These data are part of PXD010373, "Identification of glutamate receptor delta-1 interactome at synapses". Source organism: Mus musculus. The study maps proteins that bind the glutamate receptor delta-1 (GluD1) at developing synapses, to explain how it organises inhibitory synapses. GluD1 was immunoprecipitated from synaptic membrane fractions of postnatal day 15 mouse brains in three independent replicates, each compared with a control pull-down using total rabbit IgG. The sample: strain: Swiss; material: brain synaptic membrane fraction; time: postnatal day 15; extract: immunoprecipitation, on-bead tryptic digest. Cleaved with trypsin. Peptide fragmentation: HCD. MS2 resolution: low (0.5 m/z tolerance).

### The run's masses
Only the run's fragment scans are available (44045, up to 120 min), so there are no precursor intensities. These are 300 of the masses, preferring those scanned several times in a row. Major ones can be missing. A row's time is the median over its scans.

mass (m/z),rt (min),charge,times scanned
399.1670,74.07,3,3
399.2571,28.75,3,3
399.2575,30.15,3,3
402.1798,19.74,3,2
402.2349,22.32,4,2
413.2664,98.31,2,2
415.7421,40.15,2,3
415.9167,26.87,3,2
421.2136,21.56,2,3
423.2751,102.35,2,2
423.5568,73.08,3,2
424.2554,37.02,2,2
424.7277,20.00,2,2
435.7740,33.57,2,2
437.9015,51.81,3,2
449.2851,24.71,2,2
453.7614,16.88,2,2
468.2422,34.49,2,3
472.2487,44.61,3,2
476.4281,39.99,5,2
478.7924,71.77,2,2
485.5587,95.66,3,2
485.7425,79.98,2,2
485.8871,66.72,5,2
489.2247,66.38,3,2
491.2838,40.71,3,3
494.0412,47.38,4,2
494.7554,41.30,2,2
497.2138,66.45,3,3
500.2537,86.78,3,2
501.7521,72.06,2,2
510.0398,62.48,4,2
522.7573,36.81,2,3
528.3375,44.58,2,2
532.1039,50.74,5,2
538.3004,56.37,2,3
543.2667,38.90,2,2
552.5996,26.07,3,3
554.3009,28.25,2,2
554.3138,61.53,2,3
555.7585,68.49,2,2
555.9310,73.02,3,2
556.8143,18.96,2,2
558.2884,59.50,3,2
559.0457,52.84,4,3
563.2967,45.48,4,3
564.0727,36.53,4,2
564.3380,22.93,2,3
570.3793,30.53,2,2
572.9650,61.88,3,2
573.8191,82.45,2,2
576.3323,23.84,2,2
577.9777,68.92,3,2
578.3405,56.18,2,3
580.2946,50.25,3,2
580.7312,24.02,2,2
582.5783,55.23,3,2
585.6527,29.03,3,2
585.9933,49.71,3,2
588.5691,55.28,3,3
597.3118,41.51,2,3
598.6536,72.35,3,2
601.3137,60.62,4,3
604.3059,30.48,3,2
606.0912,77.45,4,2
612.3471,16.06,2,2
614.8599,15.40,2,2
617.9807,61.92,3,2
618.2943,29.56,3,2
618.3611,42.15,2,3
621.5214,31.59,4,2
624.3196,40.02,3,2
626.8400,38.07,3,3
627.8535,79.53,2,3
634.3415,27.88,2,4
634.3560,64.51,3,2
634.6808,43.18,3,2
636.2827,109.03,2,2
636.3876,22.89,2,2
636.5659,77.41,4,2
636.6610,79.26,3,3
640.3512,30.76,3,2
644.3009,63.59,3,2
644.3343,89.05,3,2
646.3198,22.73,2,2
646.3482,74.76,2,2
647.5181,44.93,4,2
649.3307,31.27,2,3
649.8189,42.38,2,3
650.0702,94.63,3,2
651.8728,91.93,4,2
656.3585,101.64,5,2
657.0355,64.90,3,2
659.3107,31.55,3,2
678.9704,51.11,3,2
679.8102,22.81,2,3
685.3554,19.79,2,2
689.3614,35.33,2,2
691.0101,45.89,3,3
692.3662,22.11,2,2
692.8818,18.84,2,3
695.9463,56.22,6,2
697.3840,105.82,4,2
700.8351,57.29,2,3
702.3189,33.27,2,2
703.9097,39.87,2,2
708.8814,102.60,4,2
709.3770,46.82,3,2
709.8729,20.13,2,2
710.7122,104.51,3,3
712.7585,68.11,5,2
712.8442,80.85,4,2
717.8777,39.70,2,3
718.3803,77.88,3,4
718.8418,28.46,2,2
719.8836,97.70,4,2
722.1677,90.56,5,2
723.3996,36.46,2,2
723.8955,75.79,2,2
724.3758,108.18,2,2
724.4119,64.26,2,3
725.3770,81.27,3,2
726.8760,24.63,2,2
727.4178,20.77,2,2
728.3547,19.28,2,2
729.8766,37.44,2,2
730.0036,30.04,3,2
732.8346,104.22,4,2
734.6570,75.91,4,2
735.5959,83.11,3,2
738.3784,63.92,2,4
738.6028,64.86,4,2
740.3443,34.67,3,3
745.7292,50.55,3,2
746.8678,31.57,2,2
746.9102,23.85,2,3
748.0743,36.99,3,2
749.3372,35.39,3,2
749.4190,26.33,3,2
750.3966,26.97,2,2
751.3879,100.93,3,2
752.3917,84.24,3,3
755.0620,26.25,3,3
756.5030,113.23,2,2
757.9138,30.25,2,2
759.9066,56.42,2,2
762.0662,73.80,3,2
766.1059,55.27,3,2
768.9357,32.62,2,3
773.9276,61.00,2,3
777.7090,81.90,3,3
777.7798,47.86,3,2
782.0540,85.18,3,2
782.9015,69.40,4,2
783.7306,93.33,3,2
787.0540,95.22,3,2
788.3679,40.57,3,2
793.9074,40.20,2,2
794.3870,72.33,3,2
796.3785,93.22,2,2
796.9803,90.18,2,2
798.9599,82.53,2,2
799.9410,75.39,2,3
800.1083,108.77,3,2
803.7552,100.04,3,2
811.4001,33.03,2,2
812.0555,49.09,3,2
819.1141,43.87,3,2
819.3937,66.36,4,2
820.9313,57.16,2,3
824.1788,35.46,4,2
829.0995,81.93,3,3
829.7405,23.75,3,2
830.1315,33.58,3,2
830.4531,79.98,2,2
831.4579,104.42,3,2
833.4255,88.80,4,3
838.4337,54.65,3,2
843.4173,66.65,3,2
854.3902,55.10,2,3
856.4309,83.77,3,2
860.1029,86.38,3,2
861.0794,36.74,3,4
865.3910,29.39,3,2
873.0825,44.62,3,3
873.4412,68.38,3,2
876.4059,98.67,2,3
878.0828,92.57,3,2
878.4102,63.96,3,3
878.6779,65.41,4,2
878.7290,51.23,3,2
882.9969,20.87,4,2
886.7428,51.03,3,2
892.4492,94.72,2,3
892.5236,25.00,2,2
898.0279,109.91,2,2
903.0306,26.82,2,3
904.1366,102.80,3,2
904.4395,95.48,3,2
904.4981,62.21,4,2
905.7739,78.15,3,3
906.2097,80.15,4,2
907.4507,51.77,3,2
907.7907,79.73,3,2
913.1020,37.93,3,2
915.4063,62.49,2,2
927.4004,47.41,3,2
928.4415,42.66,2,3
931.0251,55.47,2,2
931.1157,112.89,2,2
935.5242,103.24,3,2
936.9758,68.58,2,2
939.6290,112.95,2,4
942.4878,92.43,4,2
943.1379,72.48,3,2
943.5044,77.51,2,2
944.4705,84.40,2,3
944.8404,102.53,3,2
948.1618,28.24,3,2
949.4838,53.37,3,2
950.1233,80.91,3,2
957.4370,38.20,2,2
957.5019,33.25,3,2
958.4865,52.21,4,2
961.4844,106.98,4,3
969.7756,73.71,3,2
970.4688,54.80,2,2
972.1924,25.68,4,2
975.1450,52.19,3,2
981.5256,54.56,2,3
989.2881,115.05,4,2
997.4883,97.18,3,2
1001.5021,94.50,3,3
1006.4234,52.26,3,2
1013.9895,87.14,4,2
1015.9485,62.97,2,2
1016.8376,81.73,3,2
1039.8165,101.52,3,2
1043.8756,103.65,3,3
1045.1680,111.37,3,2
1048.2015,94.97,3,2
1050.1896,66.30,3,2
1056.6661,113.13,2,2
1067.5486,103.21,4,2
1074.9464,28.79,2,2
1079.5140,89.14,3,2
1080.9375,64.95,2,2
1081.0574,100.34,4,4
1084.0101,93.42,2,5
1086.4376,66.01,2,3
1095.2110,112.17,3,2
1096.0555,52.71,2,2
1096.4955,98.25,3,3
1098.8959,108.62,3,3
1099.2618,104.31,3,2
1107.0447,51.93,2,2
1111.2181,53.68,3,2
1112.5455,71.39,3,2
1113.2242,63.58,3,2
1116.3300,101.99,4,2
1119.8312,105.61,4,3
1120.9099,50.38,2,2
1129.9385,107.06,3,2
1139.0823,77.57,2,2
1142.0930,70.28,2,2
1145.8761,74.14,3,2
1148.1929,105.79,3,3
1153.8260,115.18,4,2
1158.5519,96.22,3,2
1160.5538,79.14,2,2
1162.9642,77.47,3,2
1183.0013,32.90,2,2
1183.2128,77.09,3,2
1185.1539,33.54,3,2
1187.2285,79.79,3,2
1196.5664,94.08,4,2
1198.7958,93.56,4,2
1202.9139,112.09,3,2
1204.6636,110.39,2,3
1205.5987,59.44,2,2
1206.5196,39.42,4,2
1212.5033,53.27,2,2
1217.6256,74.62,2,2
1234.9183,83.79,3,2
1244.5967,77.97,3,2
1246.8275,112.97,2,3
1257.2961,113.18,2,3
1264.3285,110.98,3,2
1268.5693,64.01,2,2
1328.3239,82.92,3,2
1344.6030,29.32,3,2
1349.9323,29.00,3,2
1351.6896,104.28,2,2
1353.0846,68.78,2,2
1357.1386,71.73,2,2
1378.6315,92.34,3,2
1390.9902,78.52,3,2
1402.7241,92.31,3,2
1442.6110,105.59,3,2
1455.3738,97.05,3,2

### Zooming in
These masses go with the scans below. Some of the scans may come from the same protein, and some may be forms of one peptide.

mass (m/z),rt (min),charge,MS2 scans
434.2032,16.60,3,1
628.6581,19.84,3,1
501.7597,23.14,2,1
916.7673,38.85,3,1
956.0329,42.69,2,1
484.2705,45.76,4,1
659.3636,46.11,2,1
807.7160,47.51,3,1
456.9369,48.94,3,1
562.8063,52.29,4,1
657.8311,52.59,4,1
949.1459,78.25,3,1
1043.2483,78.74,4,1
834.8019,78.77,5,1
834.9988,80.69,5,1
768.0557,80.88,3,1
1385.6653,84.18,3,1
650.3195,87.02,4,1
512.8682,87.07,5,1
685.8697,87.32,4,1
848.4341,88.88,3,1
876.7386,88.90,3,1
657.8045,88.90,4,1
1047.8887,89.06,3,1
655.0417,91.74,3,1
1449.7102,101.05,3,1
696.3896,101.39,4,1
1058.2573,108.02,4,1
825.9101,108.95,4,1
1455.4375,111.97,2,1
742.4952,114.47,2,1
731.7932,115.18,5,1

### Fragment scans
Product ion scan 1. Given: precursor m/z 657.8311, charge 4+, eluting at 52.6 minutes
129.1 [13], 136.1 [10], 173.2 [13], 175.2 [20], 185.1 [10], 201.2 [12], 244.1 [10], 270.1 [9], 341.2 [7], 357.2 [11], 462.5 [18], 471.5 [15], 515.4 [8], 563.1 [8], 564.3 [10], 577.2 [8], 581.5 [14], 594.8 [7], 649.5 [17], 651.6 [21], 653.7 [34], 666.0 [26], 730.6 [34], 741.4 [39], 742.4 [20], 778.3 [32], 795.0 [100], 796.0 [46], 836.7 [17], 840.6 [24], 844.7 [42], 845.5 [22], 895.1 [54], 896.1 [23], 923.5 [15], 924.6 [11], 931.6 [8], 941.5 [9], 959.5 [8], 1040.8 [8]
Candidate: NRILDEVTVEEDSYLAHPTRDR (0.90)
Interpreted peaks: 175.2 = y1, 666.0 = y11^2, 730.6 = y12^2, 795.0 = y13^2, 844.7 = y14^2, 895.1 = y15^2, 741.4 = b6, 840.6 = b7, 941.5 = b8, 471.5 = b8^2, 1040.8 = b9, 923.5 = b8-H2O, 653.7 = parent-H2O^4, 136.1 = Imm-Y, 742.4 = b6 iso1

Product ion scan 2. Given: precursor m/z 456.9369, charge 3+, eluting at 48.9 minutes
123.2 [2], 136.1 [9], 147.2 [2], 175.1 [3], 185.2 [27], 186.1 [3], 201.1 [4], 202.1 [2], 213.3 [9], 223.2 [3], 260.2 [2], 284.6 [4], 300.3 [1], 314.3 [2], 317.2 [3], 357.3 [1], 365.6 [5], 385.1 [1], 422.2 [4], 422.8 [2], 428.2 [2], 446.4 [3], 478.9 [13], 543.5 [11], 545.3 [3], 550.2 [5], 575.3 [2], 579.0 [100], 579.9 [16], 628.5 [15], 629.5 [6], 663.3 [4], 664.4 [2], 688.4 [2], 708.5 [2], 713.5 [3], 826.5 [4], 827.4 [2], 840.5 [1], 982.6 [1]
Candidate: LVAELLGRAEAAR (0.99)
Interpreted peaks: 175.1 = y1, 317.2 = y3, 446.4 = y4, 365.6 = y7^2, 422.2 = y8^2, 478.9 = y9^2, 543.5 = y10^2, 579.0 = y11^2, 628.5 = y12^2, 213.3 = b2, 428.2 = y4-H2O, 713.5 = y7-NH3, 185.2 = a2

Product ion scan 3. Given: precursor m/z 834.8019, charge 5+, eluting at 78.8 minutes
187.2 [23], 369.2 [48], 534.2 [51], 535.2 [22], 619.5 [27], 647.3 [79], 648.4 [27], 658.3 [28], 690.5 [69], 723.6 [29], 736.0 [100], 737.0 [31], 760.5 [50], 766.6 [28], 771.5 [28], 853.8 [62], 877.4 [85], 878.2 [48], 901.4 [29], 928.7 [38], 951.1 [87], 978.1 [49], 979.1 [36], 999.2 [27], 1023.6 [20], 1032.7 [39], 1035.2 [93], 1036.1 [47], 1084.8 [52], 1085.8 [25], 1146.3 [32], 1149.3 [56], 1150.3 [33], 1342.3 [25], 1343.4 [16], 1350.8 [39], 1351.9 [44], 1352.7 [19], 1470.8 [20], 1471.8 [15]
Candidate: NHEEEMKDLRNVSTGDVNVEM[+15.9949]NAAPGVDLTQLLNNMR (0.90)
Interpreted peaks: 534.2 = y4, 647.3 = y5, 760.5 = y6, 1470.8 = y13, 736.0 = y13^2, 771.5 = y14^2, 928.7 = b16^2, 978.1 = b17^2, 1035.2 = b18^2, 690.5 = b18^3, 1084.8 = b19^2, 723.6 = b19^3, 1149.3 = b20^2, 766.6 = b20^3, 877.4 = b23^3, 1350.8 = b24^2, 1023.6 = b28^3, 535.2 = y4 iso1, 648.4 = y5 iso1, 1471.8 = y13 iso1

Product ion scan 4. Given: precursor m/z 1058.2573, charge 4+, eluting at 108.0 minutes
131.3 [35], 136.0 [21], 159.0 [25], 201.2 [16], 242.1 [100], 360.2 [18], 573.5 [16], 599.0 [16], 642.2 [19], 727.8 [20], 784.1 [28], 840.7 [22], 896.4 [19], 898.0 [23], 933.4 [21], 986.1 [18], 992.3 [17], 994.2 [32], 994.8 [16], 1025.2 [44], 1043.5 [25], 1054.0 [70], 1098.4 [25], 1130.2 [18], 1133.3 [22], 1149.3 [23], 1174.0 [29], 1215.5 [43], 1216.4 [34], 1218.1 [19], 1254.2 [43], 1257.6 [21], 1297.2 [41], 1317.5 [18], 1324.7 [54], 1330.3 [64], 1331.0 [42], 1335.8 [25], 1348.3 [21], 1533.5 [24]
Candidate: LQTQDGSEFLLQAKDEEEMNGWLEAVANSVAEHAEIAR picked at isotope +1 (0.35); alternatively LQTQDGSEFLLQAKDEEEMN[+0.9840]GWLEAVANSVAEHAEIAR (0.10)
Interpreted peaks (first sequence): 896.4 = y8, 599.0 = y11^2, 784.1 = y15^2, 840.7 = y16^2, 1149.3 = y21^2, 1335.8 = y24^2, 1330.3 = y36^3, 242.1 = b2, 933.4 = y17^2 or y25^3, 1174.0 = b21-H2O^2 or b21-NH3^2, 1215.5 = y33^3 or b11-NH3, 159.0 = Imm-W

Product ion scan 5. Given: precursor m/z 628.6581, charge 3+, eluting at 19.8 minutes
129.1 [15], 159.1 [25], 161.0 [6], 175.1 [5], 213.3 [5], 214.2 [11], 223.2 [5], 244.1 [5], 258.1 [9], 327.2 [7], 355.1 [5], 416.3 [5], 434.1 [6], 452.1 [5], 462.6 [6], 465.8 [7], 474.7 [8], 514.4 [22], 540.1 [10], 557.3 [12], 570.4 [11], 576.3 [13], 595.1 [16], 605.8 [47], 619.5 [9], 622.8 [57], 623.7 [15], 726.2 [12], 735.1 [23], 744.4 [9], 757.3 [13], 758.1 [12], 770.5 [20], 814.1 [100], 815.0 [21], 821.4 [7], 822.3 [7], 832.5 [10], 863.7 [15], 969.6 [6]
Candidate: TGVSAEQNKHTESVLQR (0.99)
Interpreted peaks: 175.1 = y1, 832.5 = y7, 969.6 = y8, 770.5 = y13^2, 514.4 = y13^3, 814.1 = y14^2, 863.7 = y15^2, 576.3 = y15^3, 595.1 = y16^3, 159.1 = b2, 258.1 = b3, 327.2 = b4-H2O, 735.1 = y12^2 or b14^2, 622.8 = parent-H2O^3

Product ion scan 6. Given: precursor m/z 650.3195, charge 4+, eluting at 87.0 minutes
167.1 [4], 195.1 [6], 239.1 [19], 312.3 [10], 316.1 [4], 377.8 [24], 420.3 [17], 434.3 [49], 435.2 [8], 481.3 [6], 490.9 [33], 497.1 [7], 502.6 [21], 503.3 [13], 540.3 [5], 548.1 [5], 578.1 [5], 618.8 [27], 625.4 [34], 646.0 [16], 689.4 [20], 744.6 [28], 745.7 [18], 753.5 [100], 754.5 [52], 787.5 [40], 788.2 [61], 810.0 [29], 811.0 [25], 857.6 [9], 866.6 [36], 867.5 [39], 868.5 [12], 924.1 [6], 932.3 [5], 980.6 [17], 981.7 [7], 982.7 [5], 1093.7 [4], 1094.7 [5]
Candidate: THLRDMIILPEMVGSMVGVYNGK plus a calcium ion in place of two protons (+37.947 Da), site not determined (0.90)
Interpreted peaks: 481.3 = y4, 753.5 = y14^2, 810.0 = y15^2, 787.5 = y21^3, 239.1 = b2, 312.3 = b5^2, 377.8 = b6^2, 980.6 = b8, 490.9 = b8^2, 1093.7 = b9, 578.1 = b15^3, 434.3 = b7^2 or y8^2, 857.6 = b15-H2O^2 or y16-H2O^2, 866.6 = y16^2 or b15^2, 867.5 = y8 or b7, 646.0 = parent-H2O^4

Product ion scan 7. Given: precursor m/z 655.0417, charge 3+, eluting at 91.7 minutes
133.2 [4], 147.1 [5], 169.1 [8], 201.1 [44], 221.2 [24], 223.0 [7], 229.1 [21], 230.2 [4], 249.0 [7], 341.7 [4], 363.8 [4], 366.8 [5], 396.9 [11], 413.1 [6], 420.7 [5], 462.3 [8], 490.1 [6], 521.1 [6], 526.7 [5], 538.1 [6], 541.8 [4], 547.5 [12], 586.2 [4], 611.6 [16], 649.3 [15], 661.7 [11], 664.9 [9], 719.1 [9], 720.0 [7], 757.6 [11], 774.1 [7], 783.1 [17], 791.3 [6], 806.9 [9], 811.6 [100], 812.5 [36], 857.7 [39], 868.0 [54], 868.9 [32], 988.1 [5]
Candidate: DLLGQDVFLIGPPGPLRR (0.99)
Interpreted peaks: 396.9 = y7^2, 661.7 = y12^2, 719.1 = y13^2, 783.1 = y14^2, 811.6 = y15^2, 868.0 = y16^2, 229.1 = b2, 774.1 = y14-H2O^2, 201.1 = a2, 649.3 = parent-H2O^3

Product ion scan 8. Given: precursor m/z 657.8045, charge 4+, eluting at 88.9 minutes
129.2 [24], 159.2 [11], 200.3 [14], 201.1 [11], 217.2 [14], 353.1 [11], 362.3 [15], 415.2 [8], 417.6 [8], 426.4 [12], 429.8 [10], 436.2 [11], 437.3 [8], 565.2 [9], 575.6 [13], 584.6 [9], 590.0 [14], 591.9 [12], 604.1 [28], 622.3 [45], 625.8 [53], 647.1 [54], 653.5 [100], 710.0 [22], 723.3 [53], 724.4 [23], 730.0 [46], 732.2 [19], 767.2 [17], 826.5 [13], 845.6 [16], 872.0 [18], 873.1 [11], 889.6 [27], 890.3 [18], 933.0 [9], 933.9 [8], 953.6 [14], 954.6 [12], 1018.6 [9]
Candidate: TDITYPAGFMDVISIDKTGENFR plus a calcium ion in place of two protons (+37.947 Da), site not determined (0.40)
Interpreted peaks: 436.2 = y3, 565.2 = y4, 622.3 = y5, 723.3 = y6, 362.3 = y6^2, 426.4 = y7^2, 647.1 = y17^3, 767.2 = y20^3, 217.2 = b2, 625.8 = b11^2, 732.2 = b13^2, 889.6 = b16^2, 953.6 = b17^2, 604.1 = y15^3 or y5-H2O, 653.5 = parent-H2O^4, 724.4 = y6 iso1

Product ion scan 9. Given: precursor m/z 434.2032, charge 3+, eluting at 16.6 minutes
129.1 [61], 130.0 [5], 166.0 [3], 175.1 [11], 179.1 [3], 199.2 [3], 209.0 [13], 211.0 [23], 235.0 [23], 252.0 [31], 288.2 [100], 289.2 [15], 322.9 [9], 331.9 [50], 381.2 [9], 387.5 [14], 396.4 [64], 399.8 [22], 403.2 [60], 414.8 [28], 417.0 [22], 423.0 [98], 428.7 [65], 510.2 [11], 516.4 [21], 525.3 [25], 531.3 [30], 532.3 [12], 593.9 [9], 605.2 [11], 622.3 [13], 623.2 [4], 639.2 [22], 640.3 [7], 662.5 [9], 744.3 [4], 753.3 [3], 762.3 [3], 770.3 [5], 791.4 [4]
Candidate: NHEEEMKDLR (0.99)
Interpreted peaks: 175.1 = y1, 288.2 = y2, 403.2 = y3, 531.3 = y4, 662.5 = y5, 331.9 = y5^2, 791.4 = y6, 396.4 = y6^2, 525.3 = y8^2, 593.9 = y9^2, 252.0 = b2, 381.2 = b3, 510.2 = b4, 639.2 = b5, 770.3 = b6, 322.9 = y5-H2O^2, 387.5 = y6-H2O^2, 516.4 = y8-H2O^2, 235.0 = b2-NH3, 753.3 = b6-NH3, 532.3 = y4 iso1, 640.3 = b5 iso1

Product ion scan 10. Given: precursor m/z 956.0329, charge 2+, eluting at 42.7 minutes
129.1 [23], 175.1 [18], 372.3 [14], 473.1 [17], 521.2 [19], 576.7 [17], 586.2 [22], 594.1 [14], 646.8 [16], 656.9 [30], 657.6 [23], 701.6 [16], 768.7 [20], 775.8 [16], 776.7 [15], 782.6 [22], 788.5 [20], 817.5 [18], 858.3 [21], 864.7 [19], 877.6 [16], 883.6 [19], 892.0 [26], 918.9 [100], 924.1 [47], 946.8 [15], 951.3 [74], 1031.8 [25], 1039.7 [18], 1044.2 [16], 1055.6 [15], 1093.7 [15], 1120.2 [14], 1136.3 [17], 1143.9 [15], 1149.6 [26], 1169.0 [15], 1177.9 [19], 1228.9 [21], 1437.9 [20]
Candidate: DVEEIATVVVAKPRQEK (0.90)
Interpreted peaks: 473.1 = b4, 586.2 = b5, 1055.6 = b10, 129.1 = y1-H2O, 656.9 = b6 or y5, 946.8 = parent-H2O^2

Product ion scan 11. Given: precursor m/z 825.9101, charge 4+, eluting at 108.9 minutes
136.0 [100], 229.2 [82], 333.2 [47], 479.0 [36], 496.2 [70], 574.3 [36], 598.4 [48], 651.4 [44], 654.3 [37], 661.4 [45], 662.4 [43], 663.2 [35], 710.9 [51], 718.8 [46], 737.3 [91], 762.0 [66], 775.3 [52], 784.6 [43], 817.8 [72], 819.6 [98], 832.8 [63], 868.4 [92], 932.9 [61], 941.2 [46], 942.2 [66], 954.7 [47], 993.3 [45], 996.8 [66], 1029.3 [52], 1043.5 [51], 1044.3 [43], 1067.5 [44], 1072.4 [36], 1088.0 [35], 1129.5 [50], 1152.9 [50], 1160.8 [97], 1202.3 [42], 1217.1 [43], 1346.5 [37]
Candidate: KFTYRGVDLDQLLDMSYEQLM[+15.9949]QLYSAR picked at isotope +1 (0.80); alternatively KFTYRGVDLDQLLDM[+15.9949]SYEQLMQLYSAR picked at isotope +1 (0.10)
Interpreted peaks (first sequence): 333.2 = y3, 496.2 = y4, 737.3 = y6, 598.4 = b10^2, 718.8 = b12^2, 775.3 = b13^2, 832.8 = b14^2, 942.2 = b16^2, 1088.0 = b18^2, 1346.5 = b22^2, 932.9 = y15^2 or b16-H2O^2, 136.0 = Imm-Y

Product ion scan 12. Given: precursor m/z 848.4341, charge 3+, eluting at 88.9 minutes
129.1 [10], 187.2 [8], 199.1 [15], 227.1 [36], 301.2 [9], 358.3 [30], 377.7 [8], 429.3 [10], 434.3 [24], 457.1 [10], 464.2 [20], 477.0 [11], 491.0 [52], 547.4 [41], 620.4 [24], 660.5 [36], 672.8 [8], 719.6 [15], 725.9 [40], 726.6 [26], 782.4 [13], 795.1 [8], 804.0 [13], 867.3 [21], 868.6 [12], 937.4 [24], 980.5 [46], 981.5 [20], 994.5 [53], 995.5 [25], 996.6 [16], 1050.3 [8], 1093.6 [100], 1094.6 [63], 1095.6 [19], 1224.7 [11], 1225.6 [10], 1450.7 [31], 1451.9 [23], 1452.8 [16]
Against scan 6, the neutral mass is about 54.97 Da lighter. Recurring here: scan 6's b6^2, b8 and b8^2. Moved by the same mass, divided by the ion's charge: that scan's y15^2 to 782.4.
Candidate: THLRDMIILPEMVGSMVGVYN[-17.0265]GK (0.70)
Interpreted peaks: 301.2 = y3, 464.2 = y4, 620.4 = y6, 937.4 = y9, 994.5 = y10, 1224.7 = y12, 782.4 = y15^2, 377.7 = b6^2, 867.3 = b7, 434.3 = b7^2, 980.5 = b8, 491.0 = b8^2, 660.5 = b11^2, 804.0 = b14^2, 129.1 = y1-H2O, 187.2 = y2-NH3, 795.1 = b14-H2O^2, 547.4 = y11^2 or b9^2, 725.9 = y14^2 or b12^2, 1093.6 = b9 or y11, 1450.7 = y14 or b12, 981.5 = b8 iso1, 995.5 = y10 iso1, 1225.6 = y12 iso1

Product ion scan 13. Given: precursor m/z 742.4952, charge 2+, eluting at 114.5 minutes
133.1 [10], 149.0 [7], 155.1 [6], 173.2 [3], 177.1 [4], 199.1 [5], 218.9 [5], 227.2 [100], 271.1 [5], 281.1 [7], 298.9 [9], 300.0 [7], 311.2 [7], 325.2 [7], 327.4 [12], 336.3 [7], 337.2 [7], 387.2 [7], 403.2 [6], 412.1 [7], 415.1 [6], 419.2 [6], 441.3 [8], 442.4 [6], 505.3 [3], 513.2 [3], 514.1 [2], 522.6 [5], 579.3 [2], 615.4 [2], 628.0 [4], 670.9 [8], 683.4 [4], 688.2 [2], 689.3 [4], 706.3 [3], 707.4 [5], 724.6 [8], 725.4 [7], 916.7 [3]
Candidate: none found

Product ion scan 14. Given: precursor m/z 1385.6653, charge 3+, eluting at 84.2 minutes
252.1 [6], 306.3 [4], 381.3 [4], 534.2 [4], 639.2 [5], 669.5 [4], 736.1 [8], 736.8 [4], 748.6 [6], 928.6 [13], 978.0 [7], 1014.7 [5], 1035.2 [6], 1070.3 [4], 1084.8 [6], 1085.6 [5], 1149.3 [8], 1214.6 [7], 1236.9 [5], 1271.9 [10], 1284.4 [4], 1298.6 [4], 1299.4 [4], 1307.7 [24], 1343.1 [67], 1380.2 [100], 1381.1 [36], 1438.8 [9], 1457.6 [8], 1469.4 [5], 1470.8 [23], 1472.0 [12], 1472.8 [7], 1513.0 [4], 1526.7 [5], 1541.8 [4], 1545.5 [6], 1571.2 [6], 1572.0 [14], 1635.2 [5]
Candidate: NHEEEMKDLRNVSTGDVNVEMNAAPGVDLTQLLNNMR picked at isotope +1 (0.55); alternatively NHEEEMKDLRNVSTGDVNVEMN[+0.9840]AAPGVDLTQLLNNMR (0.20); alternatively NHEEEMKDLRNVSTGDVN[+0.9840]VEMNAAPGVDLTQLLNNMR (0.20); alternatively NHEEEMKDLRN[+0.9840]VSTGDVNVEMNAAPGVDLTQLLNNMR (0.05)
Interpreted peaks (first sequence): 306.3 = y2, 534.2 = y4, 1470.8 = y13, 736.1 = y13^2, 1541.8 = y14, 1380.2 = y26^2, 1571.2 = y29^2, 252.1 = b2, 381.3 = b3, 639.2 = b5, 748.6 = b12^2, 928.6 = b16^2, 978.0 = b17^2, 1149.3 = b20^2, 1214.6 = b21^2, 1271.9 = b22^2, 1343.1 = b24^2, 1469.4 = b27^2, 1526.7 = b28^2, 1472.0 = y13 iso1

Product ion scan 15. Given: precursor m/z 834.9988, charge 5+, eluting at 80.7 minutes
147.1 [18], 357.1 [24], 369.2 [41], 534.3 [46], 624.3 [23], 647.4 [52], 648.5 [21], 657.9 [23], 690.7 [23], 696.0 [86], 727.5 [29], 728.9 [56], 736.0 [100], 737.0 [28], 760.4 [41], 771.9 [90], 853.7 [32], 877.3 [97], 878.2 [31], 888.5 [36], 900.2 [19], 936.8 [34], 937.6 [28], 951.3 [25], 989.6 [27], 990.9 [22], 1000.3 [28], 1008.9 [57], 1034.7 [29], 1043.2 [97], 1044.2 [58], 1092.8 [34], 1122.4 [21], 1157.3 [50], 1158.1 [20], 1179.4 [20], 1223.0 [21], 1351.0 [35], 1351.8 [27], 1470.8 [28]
Candidate: NHEEEM[+15.9949]KDLRN[+0.9840]VSTGDVNVEMNAAPGVDLTQLLNNMR (0.20); alternatively NHEEEM[+15.9949]KDLRNVSTGDVNVEMNAAPGVDLTQLLNNMR picked at isotope +1 (0.20); alternatively NHEEEM[+15.9949]KDLRNVSTGDVNVEMN[+0.9840]AAPGVDLTQLLNNMR (0.15); alternatively N[+0.9840]HEEEM[+15.9949]KDLRNVSTGDVNVEMNAAPGVDLTQLLNNMR (0.10)
Interpreted peaks (first sequence): 534.3 = y4, 647.4 = y5, 760.4 = y6, 888.5 = y7, 989.6 = y8, 1470.8 = y13, 736.0 = y13^2, 936.8 = b16^2, 696.0 = b18^3, 1092.8 = b19^2, 1157.3 = b20^2, 1223.0 = b21^2, 853.7 = b22^3, 1351.0 = b24^2, 1034.7 = b18-H2O^2 or y19-H2O^2, 648.5 = y5 iso1

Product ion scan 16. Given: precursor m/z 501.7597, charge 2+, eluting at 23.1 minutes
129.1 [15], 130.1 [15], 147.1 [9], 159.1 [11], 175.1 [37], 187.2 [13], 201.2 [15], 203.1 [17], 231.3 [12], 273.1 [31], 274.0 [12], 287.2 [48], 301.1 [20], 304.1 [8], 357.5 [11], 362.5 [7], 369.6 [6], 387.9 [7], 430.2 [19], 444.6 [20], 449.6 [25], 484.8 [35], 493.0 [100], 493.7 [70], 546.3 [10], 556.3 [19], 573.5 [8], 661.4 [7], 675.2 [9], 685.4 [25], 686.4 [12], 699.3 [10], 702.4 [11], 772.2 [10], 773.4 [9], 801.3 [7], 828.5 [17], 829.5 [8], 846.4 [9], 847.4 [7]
Candidate: NWEIRER (0.95)
Interpreted peaks: 175.1 = y1, 304.1 = y2, 573.5 = y4, 287.2 = y4^2, 702.4 = y5, 301.1 = b2, 430.2 = b3, 699.3 = b5, 828.5 = b6, 556.3 = y4-NH3, 685.4 = y5-NH3, 273.1 = a2, 493.0 = parent-H2O^2, 493.7 = parent-NH3^2, 159.1 = Imm-W, 686.4 = y5-NH3 iso1, 829.5 = b6 iso1

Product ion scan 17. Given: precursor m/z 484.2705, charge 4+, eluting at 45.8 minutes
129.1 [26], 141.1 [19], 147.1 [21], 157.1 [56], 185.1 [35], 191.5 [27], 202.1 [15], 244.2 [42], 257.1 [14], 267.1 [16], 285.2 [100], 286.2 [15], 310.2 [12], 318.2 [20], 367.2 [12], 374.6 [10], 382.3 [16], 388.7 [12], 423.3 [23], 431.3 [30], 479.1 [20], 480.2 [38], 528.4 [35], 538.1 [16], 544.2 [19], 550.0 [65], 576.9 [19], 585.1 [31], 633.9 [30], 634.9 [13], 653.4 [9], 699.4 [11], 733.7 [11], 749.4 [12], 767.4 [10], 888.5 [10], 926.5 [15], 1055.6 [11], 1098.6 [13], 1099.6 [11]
Candidate: RRGDLEPQLGSPQQKPK (0.95)
Interpreted peaks: 147.1 = y1, 244.2 = y2, 157.1 = b2^2, 318.2 = b8^3, 479.1 = b13^3, 285.2 = a2, 699.4 = a6, 129.1 = a1 or y1-H2O, 480.2 = parent-H2O^4

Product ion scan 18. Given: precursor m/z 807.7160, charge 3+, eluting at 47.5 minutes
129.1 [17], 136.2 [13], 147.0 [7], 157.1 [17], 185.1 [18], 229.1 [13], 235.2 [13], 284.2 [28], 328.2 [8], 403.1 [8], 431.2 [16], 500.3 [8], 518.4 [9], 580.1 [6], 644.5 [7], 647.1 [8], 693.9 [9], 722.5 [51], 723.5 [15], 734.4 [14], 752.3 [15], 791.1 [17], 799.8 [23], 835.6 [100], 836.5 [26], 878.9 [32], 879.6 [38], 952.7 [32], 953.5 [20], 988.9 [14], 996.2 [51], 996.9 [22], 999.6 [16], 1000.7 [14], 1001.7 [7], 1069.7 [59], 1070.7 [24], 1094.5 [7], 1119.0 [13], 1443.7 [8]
Candidate: SPVFSFSPEPGAGDEARGGGSPTSK (0.90)
Interpreted peaks: 147.0 = y1, 1443.7 = y16, 722.5 = y16^2, 835.6 = y18^2, 878.9 = y19^2, 952.7 = y20^2, 996.2 = y21^2, 1069.7 = y22^2, 1119.0 = y23^2, 185.1 = b2, 284.2 = b3, 431.2 = b4, 518.4 = b5, 752.3 = b7, 1094.5 = b23^2, 129.1 = y1-H2O, 500.3 = b5-H2O, 734.4 = b7-H2O, 157.1 = a2, 403.1 = a4

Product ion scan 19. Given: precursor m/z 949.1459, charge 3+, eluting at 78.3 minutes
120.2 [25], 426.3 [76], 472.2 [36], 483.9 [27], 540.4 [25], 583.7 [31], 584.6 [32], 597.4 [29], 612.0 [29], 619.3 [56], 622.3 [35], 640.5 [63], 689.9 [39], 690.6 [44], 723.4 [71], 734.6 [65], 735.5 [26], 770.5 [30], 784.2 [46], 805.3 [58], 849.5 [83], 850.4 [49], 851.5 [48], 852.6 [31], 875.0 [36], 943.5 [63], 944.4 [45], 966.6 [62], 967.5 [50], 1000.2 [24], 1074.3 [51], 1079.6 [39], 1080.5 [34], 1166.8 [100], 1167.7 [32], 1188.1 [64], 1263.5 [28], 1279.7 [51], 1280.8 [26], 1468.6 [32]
Candidate: VRTDITYPAGFMDVISIDKTGENFR (0.99)
Interpreted peaks: 622.3 = y5, 723.4 = y6, 851.5 = y7, 426.3 = y7^2, 966.6 = y8, 483.9 = y8^2, 1079.6 = y9, 540.4 = y9^2, 1166.8 = y10, 1279.7 = y11, 640.5 = y11^2, 689.9 = y12^2, 1188.1 = y21^2, 472.2 = b4, 849.5 = b7, 734.6 = b13^2, 784.2 = b14^2, 875.0 = b16-H2O^2, 943.5 = parent-H2O^3, 120.2 = Imm-F, 850.4 = b7 iso1, 852.6 = y7 iso1, 1167.7 = y10 iso1, 1280.8 = y11 iso1

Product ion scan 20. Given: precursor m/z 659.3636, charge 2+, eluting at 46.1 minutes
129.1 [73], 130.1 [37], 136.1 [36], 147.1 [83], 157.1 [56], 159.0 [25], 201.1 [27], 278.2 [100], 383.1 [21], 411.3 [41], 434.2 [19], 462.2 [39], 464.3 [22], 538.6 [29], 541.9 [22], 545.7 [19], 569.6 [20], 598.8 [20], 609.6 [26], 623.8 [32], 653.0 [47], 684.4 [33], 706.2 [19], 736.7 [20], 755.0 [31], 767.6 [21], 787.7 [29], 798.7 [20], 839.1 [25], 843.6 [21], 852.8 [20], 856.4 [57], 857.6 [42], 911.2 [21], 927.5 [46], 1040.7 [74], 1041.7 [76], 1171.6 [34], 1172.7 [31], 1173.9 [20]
Candidate: SILRVDGDALMK (0.99)
Interpreted peaks: 147.1 = y1, 278.2 = y2, 462.2 = y4, 201.1 = b2, 569.6 = b5, 684.4 = b6, 856.4 = b8, 927.5 = b9, 464.3 = b9^2, 1040.7 = b10, 1171.6 = b11, 129.1 = y1-H2O, 1172.7 = b11 iso1

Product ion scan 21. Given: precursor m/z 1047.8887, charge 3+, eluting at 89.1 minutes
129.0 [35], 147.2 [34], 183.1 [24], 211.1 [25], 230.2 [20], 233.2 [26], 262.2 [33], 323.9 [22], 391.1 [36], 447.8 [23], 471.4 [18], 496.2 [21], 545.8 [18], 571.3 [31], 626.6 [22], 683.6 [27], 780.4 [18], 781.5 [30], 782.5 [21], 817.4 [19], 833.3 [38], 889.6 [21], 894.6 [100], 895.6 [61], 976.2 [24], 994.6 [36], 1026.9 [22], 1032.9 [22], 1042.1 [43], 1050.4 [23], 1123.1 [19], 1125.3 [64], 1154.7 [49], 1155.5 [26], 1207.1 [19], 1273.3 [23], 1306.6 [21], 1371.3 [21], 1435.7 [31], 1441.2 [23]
Candidate: RFPVAPLIPYPLITKEDINAIEMEEDK (0.99)
Interpreted peaks: 147.2 = y1, 262.2 = y2, 391.1 = y3, 780.4 = y6, 1306.6 = y11, 1435.7 = y12, 833.3 = y14^2, 889.6 = y15^2, 994.6 = y17^2, 1371.3 = y24^2, 571.3 = b5, 781.5 = b7, 894.6 = b8, 447.8 = b8^2, 496.2 = b9^2, 1154.7 = b10, 626.6 = b11^2, 976.2 = b17^2, 1032.9 = b18^2, 1125.3 = b20^2, 1441.2 = b25^2, 129.0 = y1-H2O or a1, 1042.1 = parent-H2O^3, 895.6 = b8 iso1, 1155.5 = b10 iso1

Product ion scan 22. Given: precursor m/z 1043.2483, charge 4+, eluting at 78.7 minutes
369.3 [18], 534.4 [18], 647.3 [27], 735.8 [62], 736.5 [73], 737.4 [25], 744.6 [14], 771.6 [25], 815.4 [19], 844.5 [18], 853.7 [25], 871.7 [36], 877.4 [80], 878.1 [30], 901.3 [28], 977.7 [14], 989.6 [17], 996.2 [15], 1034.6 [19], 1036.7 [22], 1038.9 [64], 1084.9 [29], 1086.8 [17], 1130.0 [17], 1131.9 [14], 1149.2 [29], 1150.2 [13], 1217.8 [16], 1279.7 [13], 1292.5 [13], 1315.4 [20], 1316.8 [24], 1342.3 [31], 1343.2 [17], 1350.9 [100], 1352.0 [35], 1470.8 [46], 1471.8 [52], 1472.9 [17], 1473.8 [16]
Same neutral mass as scan 3, at another charge and at about the same time. The peaks in common include scan 3's b19^2, b23^3, b24^2, y4, y5, y13, y13^2 and y14^2.
Candidate: NHEEEMKDLRNVSTGDVNVEM[+15.9949]NAAPGVDLTQLLNNMR (0.75); alternatively NHEEEM[+15.9949]KDLRNVSTGDVNVEMNAAPGVDLTQLLNNMR (0.10)
Interpreted peaks (first sequence): 534.4 = y4, 647.3 = y5, 989.6 = y8, 1217.8 = y10, 1316.8 = y11, 1470.8 = y13, 735.8 = y13^2, 771.6 = y14^2, 1084.9 = b19^2, 1279.7 = b22^2, 853.7 = b22^3, 1315.4 = b23^2, 877.4 = b23^3, 1350.9 = b24^2, 1149.2 = b20^2 or y21-H2O^2, 1038.9 = parent-H2O^4, 1471.8 = y13 iso1

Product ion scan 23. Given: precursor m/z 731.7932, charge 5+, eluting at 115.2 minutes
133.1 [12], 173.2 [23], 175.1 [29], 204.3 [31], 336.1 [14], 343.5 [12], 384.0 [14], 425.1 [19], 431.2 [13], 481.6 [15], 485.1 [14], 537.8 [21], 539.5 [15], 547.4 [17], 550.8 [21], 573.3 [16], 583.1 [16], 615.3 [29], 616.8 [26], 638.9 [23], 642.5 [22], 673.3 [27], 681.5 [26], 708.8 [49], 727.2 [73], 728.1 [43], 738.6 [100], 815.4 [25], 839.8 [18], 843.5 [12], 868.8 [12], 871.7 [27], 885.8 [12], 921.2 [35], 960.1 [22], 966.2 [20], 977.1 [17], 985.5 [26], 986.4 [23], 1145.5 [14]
Candidate: HAFEIIHLLTGENPLQVLVNAIIN[+0.9840]SGPREDSTR (0.60)
Interpreted peaks: 175.1 = y1, 673.3 = y12^2, 708.8 = y13^2, 815.4 = y15^2, 921.2 = y17^2, 985.5 = y18^2, 485.1 = b4, 425.1 = b7^2, 481.6 = b8^2, 537.8 = b9^2, 681.5 = b12^2, 738.6 = b13^2, 616.8 = b11^2 or y11^2, 843.5 = b15^2 or y7-NH3

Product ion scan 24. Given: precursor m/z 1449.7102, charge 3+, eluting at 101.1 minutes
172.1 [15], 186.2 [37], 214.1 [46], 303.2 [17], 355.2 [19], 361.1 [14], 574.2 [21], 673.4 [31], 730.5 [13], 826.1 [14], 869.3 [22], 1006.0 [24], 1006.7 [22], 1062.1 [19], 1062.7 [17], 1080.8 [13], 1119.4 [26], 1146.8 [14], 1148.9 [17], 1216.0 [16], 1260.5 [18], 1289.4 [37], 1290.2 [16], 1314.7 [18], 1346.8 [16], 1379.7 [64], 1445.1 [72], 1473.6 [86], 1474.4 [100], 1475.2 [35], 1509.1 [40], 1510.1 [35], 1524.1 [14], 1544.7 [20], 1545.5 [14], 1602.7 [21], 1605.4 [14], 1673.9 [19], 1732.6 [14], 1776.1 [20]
Candidate: NVSTGDVNVEMNAAPGVDLTQLLNNMRSQYEQLAEQNRK (0.90)
Interpreted peaks: 303.2 = y2, 1289.4 = y21^2, 1346.8 = y22^2, 1473.6 = y25^2, 1509.1 = y26^2, 1544.7 = y27^2, 214.1 = b2, 574.2 = b6, 673.4 = b7, 1260.5 = b12, 869.3 = b9-NH3, 1314.7 = b13-NH3, 186.2 = a2

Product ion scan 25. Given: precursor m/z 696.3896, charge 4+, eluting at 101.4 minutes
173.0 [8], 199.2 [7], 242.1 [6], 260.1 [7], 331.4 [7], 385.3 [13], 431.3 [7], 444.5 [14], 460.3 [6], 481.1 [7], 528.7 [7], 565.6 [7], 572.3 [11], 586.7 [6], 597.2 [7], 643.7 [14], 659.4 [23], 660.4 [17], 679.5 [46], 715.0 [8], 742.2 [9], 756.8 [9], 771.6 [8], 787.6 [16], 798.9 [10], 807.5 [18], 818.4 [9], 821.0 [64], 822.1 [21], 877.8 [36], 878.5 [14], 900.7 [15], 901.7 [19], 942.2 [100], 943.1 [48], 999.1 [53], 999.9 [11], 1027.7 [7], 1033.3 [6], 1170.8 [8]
Candidate: SEITELRRN[+0.9840]VQALEIELQSQLALK (0.60); alternatively SEITELRRNVQ[+0.9840]ALEIELQSQLALK (0.30)
Interpreted peaks (first sequence): 260.1 = y2, 331.4 = y3, 444.5 = y4, 659.4 = y6, 787.6 = y7, 900.7 = y8, 742.2 = y19^3, 431.3 = b4, 756.8 = b13^2, 821.0 = b14^2, 877.8 = b15^2, 942.2 = b16^2, 818.4 = b21^3, 242.1 = y2-H2O, 199.2 = b2-H2O, 572.3 = y5 or y10^2

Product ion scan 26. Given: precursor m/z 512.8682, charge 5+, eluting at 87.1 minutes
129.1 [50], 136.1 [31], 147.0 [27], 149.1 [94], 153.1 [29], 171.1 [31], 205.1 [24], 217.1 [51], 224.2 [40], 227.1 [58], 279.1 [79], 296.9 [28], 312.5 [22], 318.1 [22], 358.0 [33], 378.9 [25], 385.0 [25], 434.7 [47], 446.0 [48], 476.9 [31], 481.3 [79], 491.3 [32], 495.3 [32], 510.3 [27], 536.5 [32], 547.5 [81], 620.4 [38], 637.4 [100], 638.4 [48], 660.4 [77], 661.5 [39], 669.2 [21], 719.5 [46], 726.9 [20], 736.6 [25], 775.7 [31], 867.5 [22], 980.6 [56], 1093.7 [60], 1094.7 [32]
Compared with scan 6, the neutral mass is about 37.94 Da lighter. Shared peaks include scan 6's b5^2, b8, b9 and y4.
Candidate: THLRDMIILPEMVGSMVGVYNGK (0.99)
Interpreted peaks: 147.0 = y1, 318.1 = y3, 481.3 = y4, 637.4 = y6, 736.6 = y7, 312.5 = b5^2, 980.6 = b8, 1093.7 = b9, 547.5 = b9^2, 660.4 = b11^2, 775.7 = b13^2, 536.5 = b14^3, 129.1 = y1-H2O, 867.5 = y8 or b7, 136.1 = Imm-Y, 638.4 = y6 iso1, 1094.7 = b9 iso1

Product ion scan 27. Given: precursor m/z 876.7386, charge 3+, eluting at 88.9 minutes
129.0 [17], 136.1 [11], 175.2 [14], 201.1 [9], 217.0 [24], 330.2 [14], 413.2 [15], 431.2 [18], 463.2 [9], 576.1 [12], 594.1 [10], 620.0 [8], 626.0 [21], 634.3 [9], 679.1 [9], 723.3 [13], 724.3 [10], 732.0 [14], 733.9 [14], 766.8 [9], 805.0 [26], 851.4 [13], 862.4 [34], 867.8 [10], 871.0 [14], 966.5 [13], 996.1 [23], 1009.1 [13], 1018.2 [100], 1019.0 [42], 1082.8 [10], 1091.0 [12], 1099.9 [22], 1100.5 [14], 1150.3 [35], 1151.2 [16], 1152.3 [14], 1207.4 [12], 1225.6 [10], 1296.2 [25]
Candidate: TDITYPAGFMDVISIDKTGENFR with a calcium ion in place of two protons (+37.947 Da); the site is not settled (0.40)
Interpreted peaks: 175.2 = y1, 723.3 = y6, 851.4 = y7, 1018.2 = y18^2, 679.1 = y18^3, 1099.9 = y19^2, 1150.3 = y20^2, 805.0 = y21^3, 217.0 = b2, 330.2 = b3, 431.2 = b4, 626.0 = b11^2, 732.0 = b13^2, 1009.1 = y18-H2O^2, 413.2 = b4-H2O, 966.5 = y8 or b9, 871.0 = parent-H2O^3, 136.1 = Imm-Y

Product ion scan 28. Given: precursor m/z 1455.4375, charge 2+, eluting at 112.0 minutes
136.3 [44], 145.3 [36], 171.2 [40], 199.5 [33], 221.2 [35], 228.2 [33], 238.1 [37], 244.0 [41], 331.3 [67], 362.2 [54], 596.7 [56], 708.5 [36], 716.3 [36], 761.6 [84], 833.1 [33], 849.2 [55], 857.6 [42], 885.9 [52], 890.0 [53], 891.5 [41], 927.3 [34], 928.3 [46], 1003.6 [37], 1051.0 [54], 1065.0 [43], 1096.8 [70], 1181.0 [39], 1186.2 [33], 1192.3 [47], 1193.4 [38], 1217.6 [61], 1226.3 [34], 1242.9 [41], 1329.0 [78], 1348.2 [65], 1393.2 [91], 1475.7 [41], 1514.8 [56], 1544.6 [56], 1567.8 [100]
Candidate: unidentified

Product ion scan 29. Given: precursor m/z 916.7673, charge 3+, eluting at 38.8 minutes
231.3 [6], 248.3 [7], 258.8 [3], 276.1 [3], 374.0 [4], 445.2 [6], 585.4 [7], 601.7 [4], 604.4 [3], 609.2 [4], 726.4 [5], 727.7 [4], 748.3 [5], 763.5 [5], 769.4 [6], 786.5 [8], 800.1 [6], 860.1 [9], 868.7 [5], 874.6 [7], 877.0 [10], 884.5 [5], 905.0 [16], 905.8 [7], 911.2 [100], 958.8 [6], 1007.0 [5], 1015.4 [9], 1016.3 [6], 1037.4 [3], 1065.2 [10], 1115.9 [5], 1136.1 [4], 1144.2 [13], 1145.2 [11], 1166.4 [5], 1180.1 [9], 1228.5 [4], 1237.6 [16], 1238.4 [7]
Candidate: QFDAGTVNYEQPTKDGIDHSNIGNK (0.99)
Interpreted peaks: 769.4 = y7, 884.5 = y8, 748.3 = y14^2, 958.8 = y17^2, 1015.4 = y18^2, 1065.2 = y19^2, 1144.2 = y21^2, 1180.1 = y22^2, 276.1 = b2, 726.4 = b13^2, 445.2 = b4-NH3, 248.3 = a2, 911.2 = parent-H2O^3

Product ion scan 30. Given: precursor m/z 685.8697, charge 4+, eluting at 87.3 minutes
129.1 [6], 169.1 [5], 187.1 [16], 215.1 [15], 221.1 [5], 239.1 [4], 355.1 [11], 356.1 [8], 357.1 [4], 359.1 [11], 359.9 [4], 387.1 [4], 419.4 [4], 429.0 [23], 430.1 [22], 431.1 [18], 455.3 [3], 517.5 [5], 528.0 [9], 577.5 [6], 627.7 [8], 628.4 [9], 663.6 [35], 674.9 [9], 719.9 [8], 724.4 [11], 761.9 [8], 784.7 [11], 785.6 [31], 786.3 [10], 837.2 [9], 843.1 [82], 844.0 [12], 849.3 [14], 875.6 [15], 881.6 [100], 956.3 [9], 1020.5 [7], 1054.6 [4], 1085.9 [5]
Candidate: VDGDALMKDVEEIATVVVAKPRQEK (0.99)
Interpreted peaks: 429.0 = y7^2, 1054.6 = y9, 528.0 = y9^2, 577.5 = y10^2, 663.6 = y12^2, 719.9 = y13^2, 784.7 = y14^2, 849.3 = y15^2, 956.3 = y17^2, 1020.5 = y18^2, 1085.9 = y19^2, 724.4 = y19^3, 761.9 = y20^3, 843.1 = y23^3, 881.6 = y24^3, 215.1 = b2, 387.1 = b4, 129.1 = y1-H2O, 187.1 = a2, 359.1 = a4, 785.6 = y6 or y21^3

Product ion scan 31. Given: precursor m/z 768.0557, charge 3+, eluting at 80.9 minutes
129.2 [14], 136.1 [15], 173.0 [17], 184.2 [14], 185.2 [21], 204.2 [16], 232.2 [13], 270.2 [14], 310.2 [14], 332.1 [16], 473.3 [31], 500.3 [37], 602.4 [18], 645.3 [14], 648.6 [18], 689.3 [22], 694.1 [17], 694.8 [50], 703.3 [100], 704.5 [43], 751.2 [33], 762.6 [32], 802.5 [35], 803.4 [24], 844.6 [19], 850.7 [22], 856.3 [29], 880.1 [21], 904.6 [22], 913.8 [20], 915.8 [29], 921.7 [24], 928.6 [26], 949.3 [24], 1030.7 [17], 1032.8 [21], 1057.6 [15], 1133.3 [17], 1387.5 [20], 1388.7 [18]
Candidate: SAEEGRLLAESEDLVTELQGR (0.90)
Interpreted peaks: 232.2 = y2, 473.3 = y4, 602.4 = y5, 703.3 = y6, 802.5 = y7, 1030.7 = y9, 856.3 = b8, 1387.5 = b13, 694.8 = b13^2, 751.2 = b14^2, 270.2 = b3-H2O, 915.8 = b17^2 or y8, 704.5 = y6 iso1, 1388.7 = b13 iso1

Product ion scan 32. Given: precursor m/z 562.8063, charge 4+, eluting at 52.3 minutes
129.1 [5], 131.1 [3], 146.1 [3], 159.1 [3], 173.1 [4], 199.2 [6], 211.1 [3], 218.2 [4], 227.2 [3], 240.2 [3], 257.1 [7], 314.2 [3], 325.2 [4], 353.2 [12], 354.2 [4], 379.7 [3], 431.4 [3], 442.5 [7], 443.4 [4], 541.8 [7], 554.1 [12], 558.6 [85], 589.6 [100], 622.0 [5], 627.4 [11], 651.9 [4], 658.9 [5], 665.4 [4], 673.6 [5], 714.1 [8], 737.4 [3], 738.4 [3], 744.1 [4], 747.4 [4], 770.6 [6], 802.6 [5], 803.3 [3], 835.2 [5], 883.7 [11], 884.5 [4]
Candidate: QQLLPELVRNGDEENPLKR (0.95)
Interpreted peaks: 627.4 = y5, 714.1 = y12^2, 770.6 = y13^2, 835.2 = y14^2, 883.7 = y15^2, 589.6 = y15^3, 257.1 = b2, 353.2 = b3-NH3 or y9^3, 558.6 = parent-H2O^4

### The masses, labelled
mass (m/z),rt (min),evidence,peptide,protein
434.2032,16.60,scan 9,NHEEEMKDLR,"KRT10 of Homo sapiens (or a close relative), a contaminant"
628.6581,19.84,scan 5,TGVSAEQNKHTESVLQR,Rbfa
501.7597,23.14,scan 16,NWEIRER,Rbm25
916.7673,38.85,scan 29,QFDAGTVNYEQPTKDGIDHSNIGNK,Rbm5
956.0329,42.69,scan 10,DVEEIATVVVAKPRQEK,Llph
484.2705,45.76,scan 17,RRGDLEPQLGSPQQKPK,Vwa8
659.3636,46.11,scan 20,SILRVDGDALMK,Llph
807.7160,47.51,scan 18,SPVFSFSPEPGAGDEARGGGSPTSK,Brsk1
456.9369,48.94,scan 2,LVAELLGRAEAAR,Akap17a
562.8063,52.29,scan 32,QQLLPELVRNGDEENPLKR,Rbm5
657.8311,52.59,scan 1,NRILDEVTVEEDSYLAHPTRDR,Plekho1
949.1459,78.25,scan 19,VRTDITYPAGFMDVISIDKTGENFR,Rps4x
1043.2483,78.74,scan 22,NHEEEMKDLRNVSTGDVNVEM[+15.9949]NAAPGVDLTQLLNNMR (site uncertain),"KRT10 of Homo sapiens (or a close relative), a contaminant"
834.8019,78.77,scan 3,NHEEEMKDLRNVSTGDVNVEM[+15.9949]NAAPGVDLTQLLNNMR,"KRT10 of Homo sapiens (or a close relative), a contaminant"
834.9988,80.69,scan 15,NHEEEM[+15.9949]KDLRN[+0.9840]VSTGDVNVEMNAAPGVDLTQLLNNMR (only a guess),"KRT10 of Homo sapiens (or a close relative), a contaminant, if the peptide is right"
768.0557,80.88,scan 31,SAEEGRLLAESEDLVTELQGR,Sirt7
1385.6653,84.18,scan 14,NHEEEMKDLRNVSTGDVNVEMNAAPGVDLTQLLNNMR picked at isotope +1 (uncertain),"KRT10 of Homo sapiens (or a close relative), a contaminant"
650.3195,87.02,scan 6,THLRDMIILPEMVGSMVGVYNGK with a calcium ion in place of two protons (+37.947 Da) (unlocalised),Rps15
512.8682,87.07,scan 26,THLRDMIILPEMVGSMVGVYNGK,Rps15
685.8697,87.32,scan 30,VDGDALMKDVEEIATVVVAKPRQEK,Llph
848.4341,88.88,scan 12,THLRDMIILPEMVGSMVGVYN[-17.0265]GK (uncertain),"Rps15, if the peptide is right"
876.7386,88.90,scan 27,"TDITYPAGFMDVISIDKTGENFR, carrying a calcium ion in place of two protons (+37.947 Da) at an undetermined site (only a guess)","Rps4x, if the peptide is right"
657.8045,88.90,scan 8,"TDITYPAGFMDVISIDKTGENFR plus a calcium ion in place of two protons (+37.947 Da), site not determined (only a guess)","Rps4x, if the peptide is right"
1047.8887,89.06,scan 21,RFPVAPLIPYPLITKEDINAIEMEEDK,Rbm25
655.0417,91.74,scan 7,DLLGQDVFLIGPPGPLRR,Vwa8
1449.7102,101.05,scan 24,NVSTGDVNVEMNAAPGVDLTQLLNNMRSQYEQLAEQNRK,"KRT10 of Homo sapiens (or a close relative), a contaminant"
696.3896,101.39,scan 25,SEITELRRN[+0.9840]VQALEIELQSQLALK (site uncertain),"KRT10 of Homo sapiens (or a close relative), a contaminant"
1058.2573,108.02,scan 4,LQTQDGSEFLLQAKDEEEMNGWLEAVANSVAEHAEIAR picked at isotope +1 (only a guess),"Sptbn4, if the peptide is right"
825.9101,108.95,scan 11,KFTYRGVDLDQLLDMSYEQLM[+15.9949]QLYSAR picked at isotope +1 (site uncertain),Rps15
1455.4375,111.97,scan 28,unknown,-
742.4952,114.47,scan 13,unknown,-
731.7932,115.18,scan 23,HAFEIIHLLTGENPLQVLVNAIIN[+0.9840]SGPREDSTR (uncertain),"Rps5, if the peptide is right"

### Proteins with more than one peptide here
- Scans 3, 9, 14, 22, 24 and 25: 4 peptides of Keratin, type I cytoskeletal 10 (KRT10, P13645, Homo sapiens), a common contaminant. These scans cover residues 286-334 and 363-386 of its 584 residues. Scan 15 may belong here too.
- Scans 6, 11 and 26: 2 peptides of Small ribosomal subunit protein uS19 (Rps15, P62843). These scans cover residues 14-40 and 78-100 of its 145 residues. Scan 12 may belong here too.
- Scans 7 and 17: 2 peptides of von Willebrand factor A domain-containing protein 8 (Vwa8, Q8CC88). These scans cover residues 99-116 and 1697-1713 of its 1905 residues.
- Scans 10, 20 and 30: 3 peptides of Protein LLP homolog (Llph, Q9D945). These scans cover residues 31-59 of its 130 residues.
- Scans 16 and 21: 2 peptides of RNA-binding protein 25 (Rbm25, B2RY56). These scans cover residues 246-272 and 458-464 of its 838 residues.
- Scans 29 and 32: 2 peptides of RNA-binding protein 5 (Rbm5, Q91YE7). These scans cover residues 596-614 and 725-749 of its 815 residues.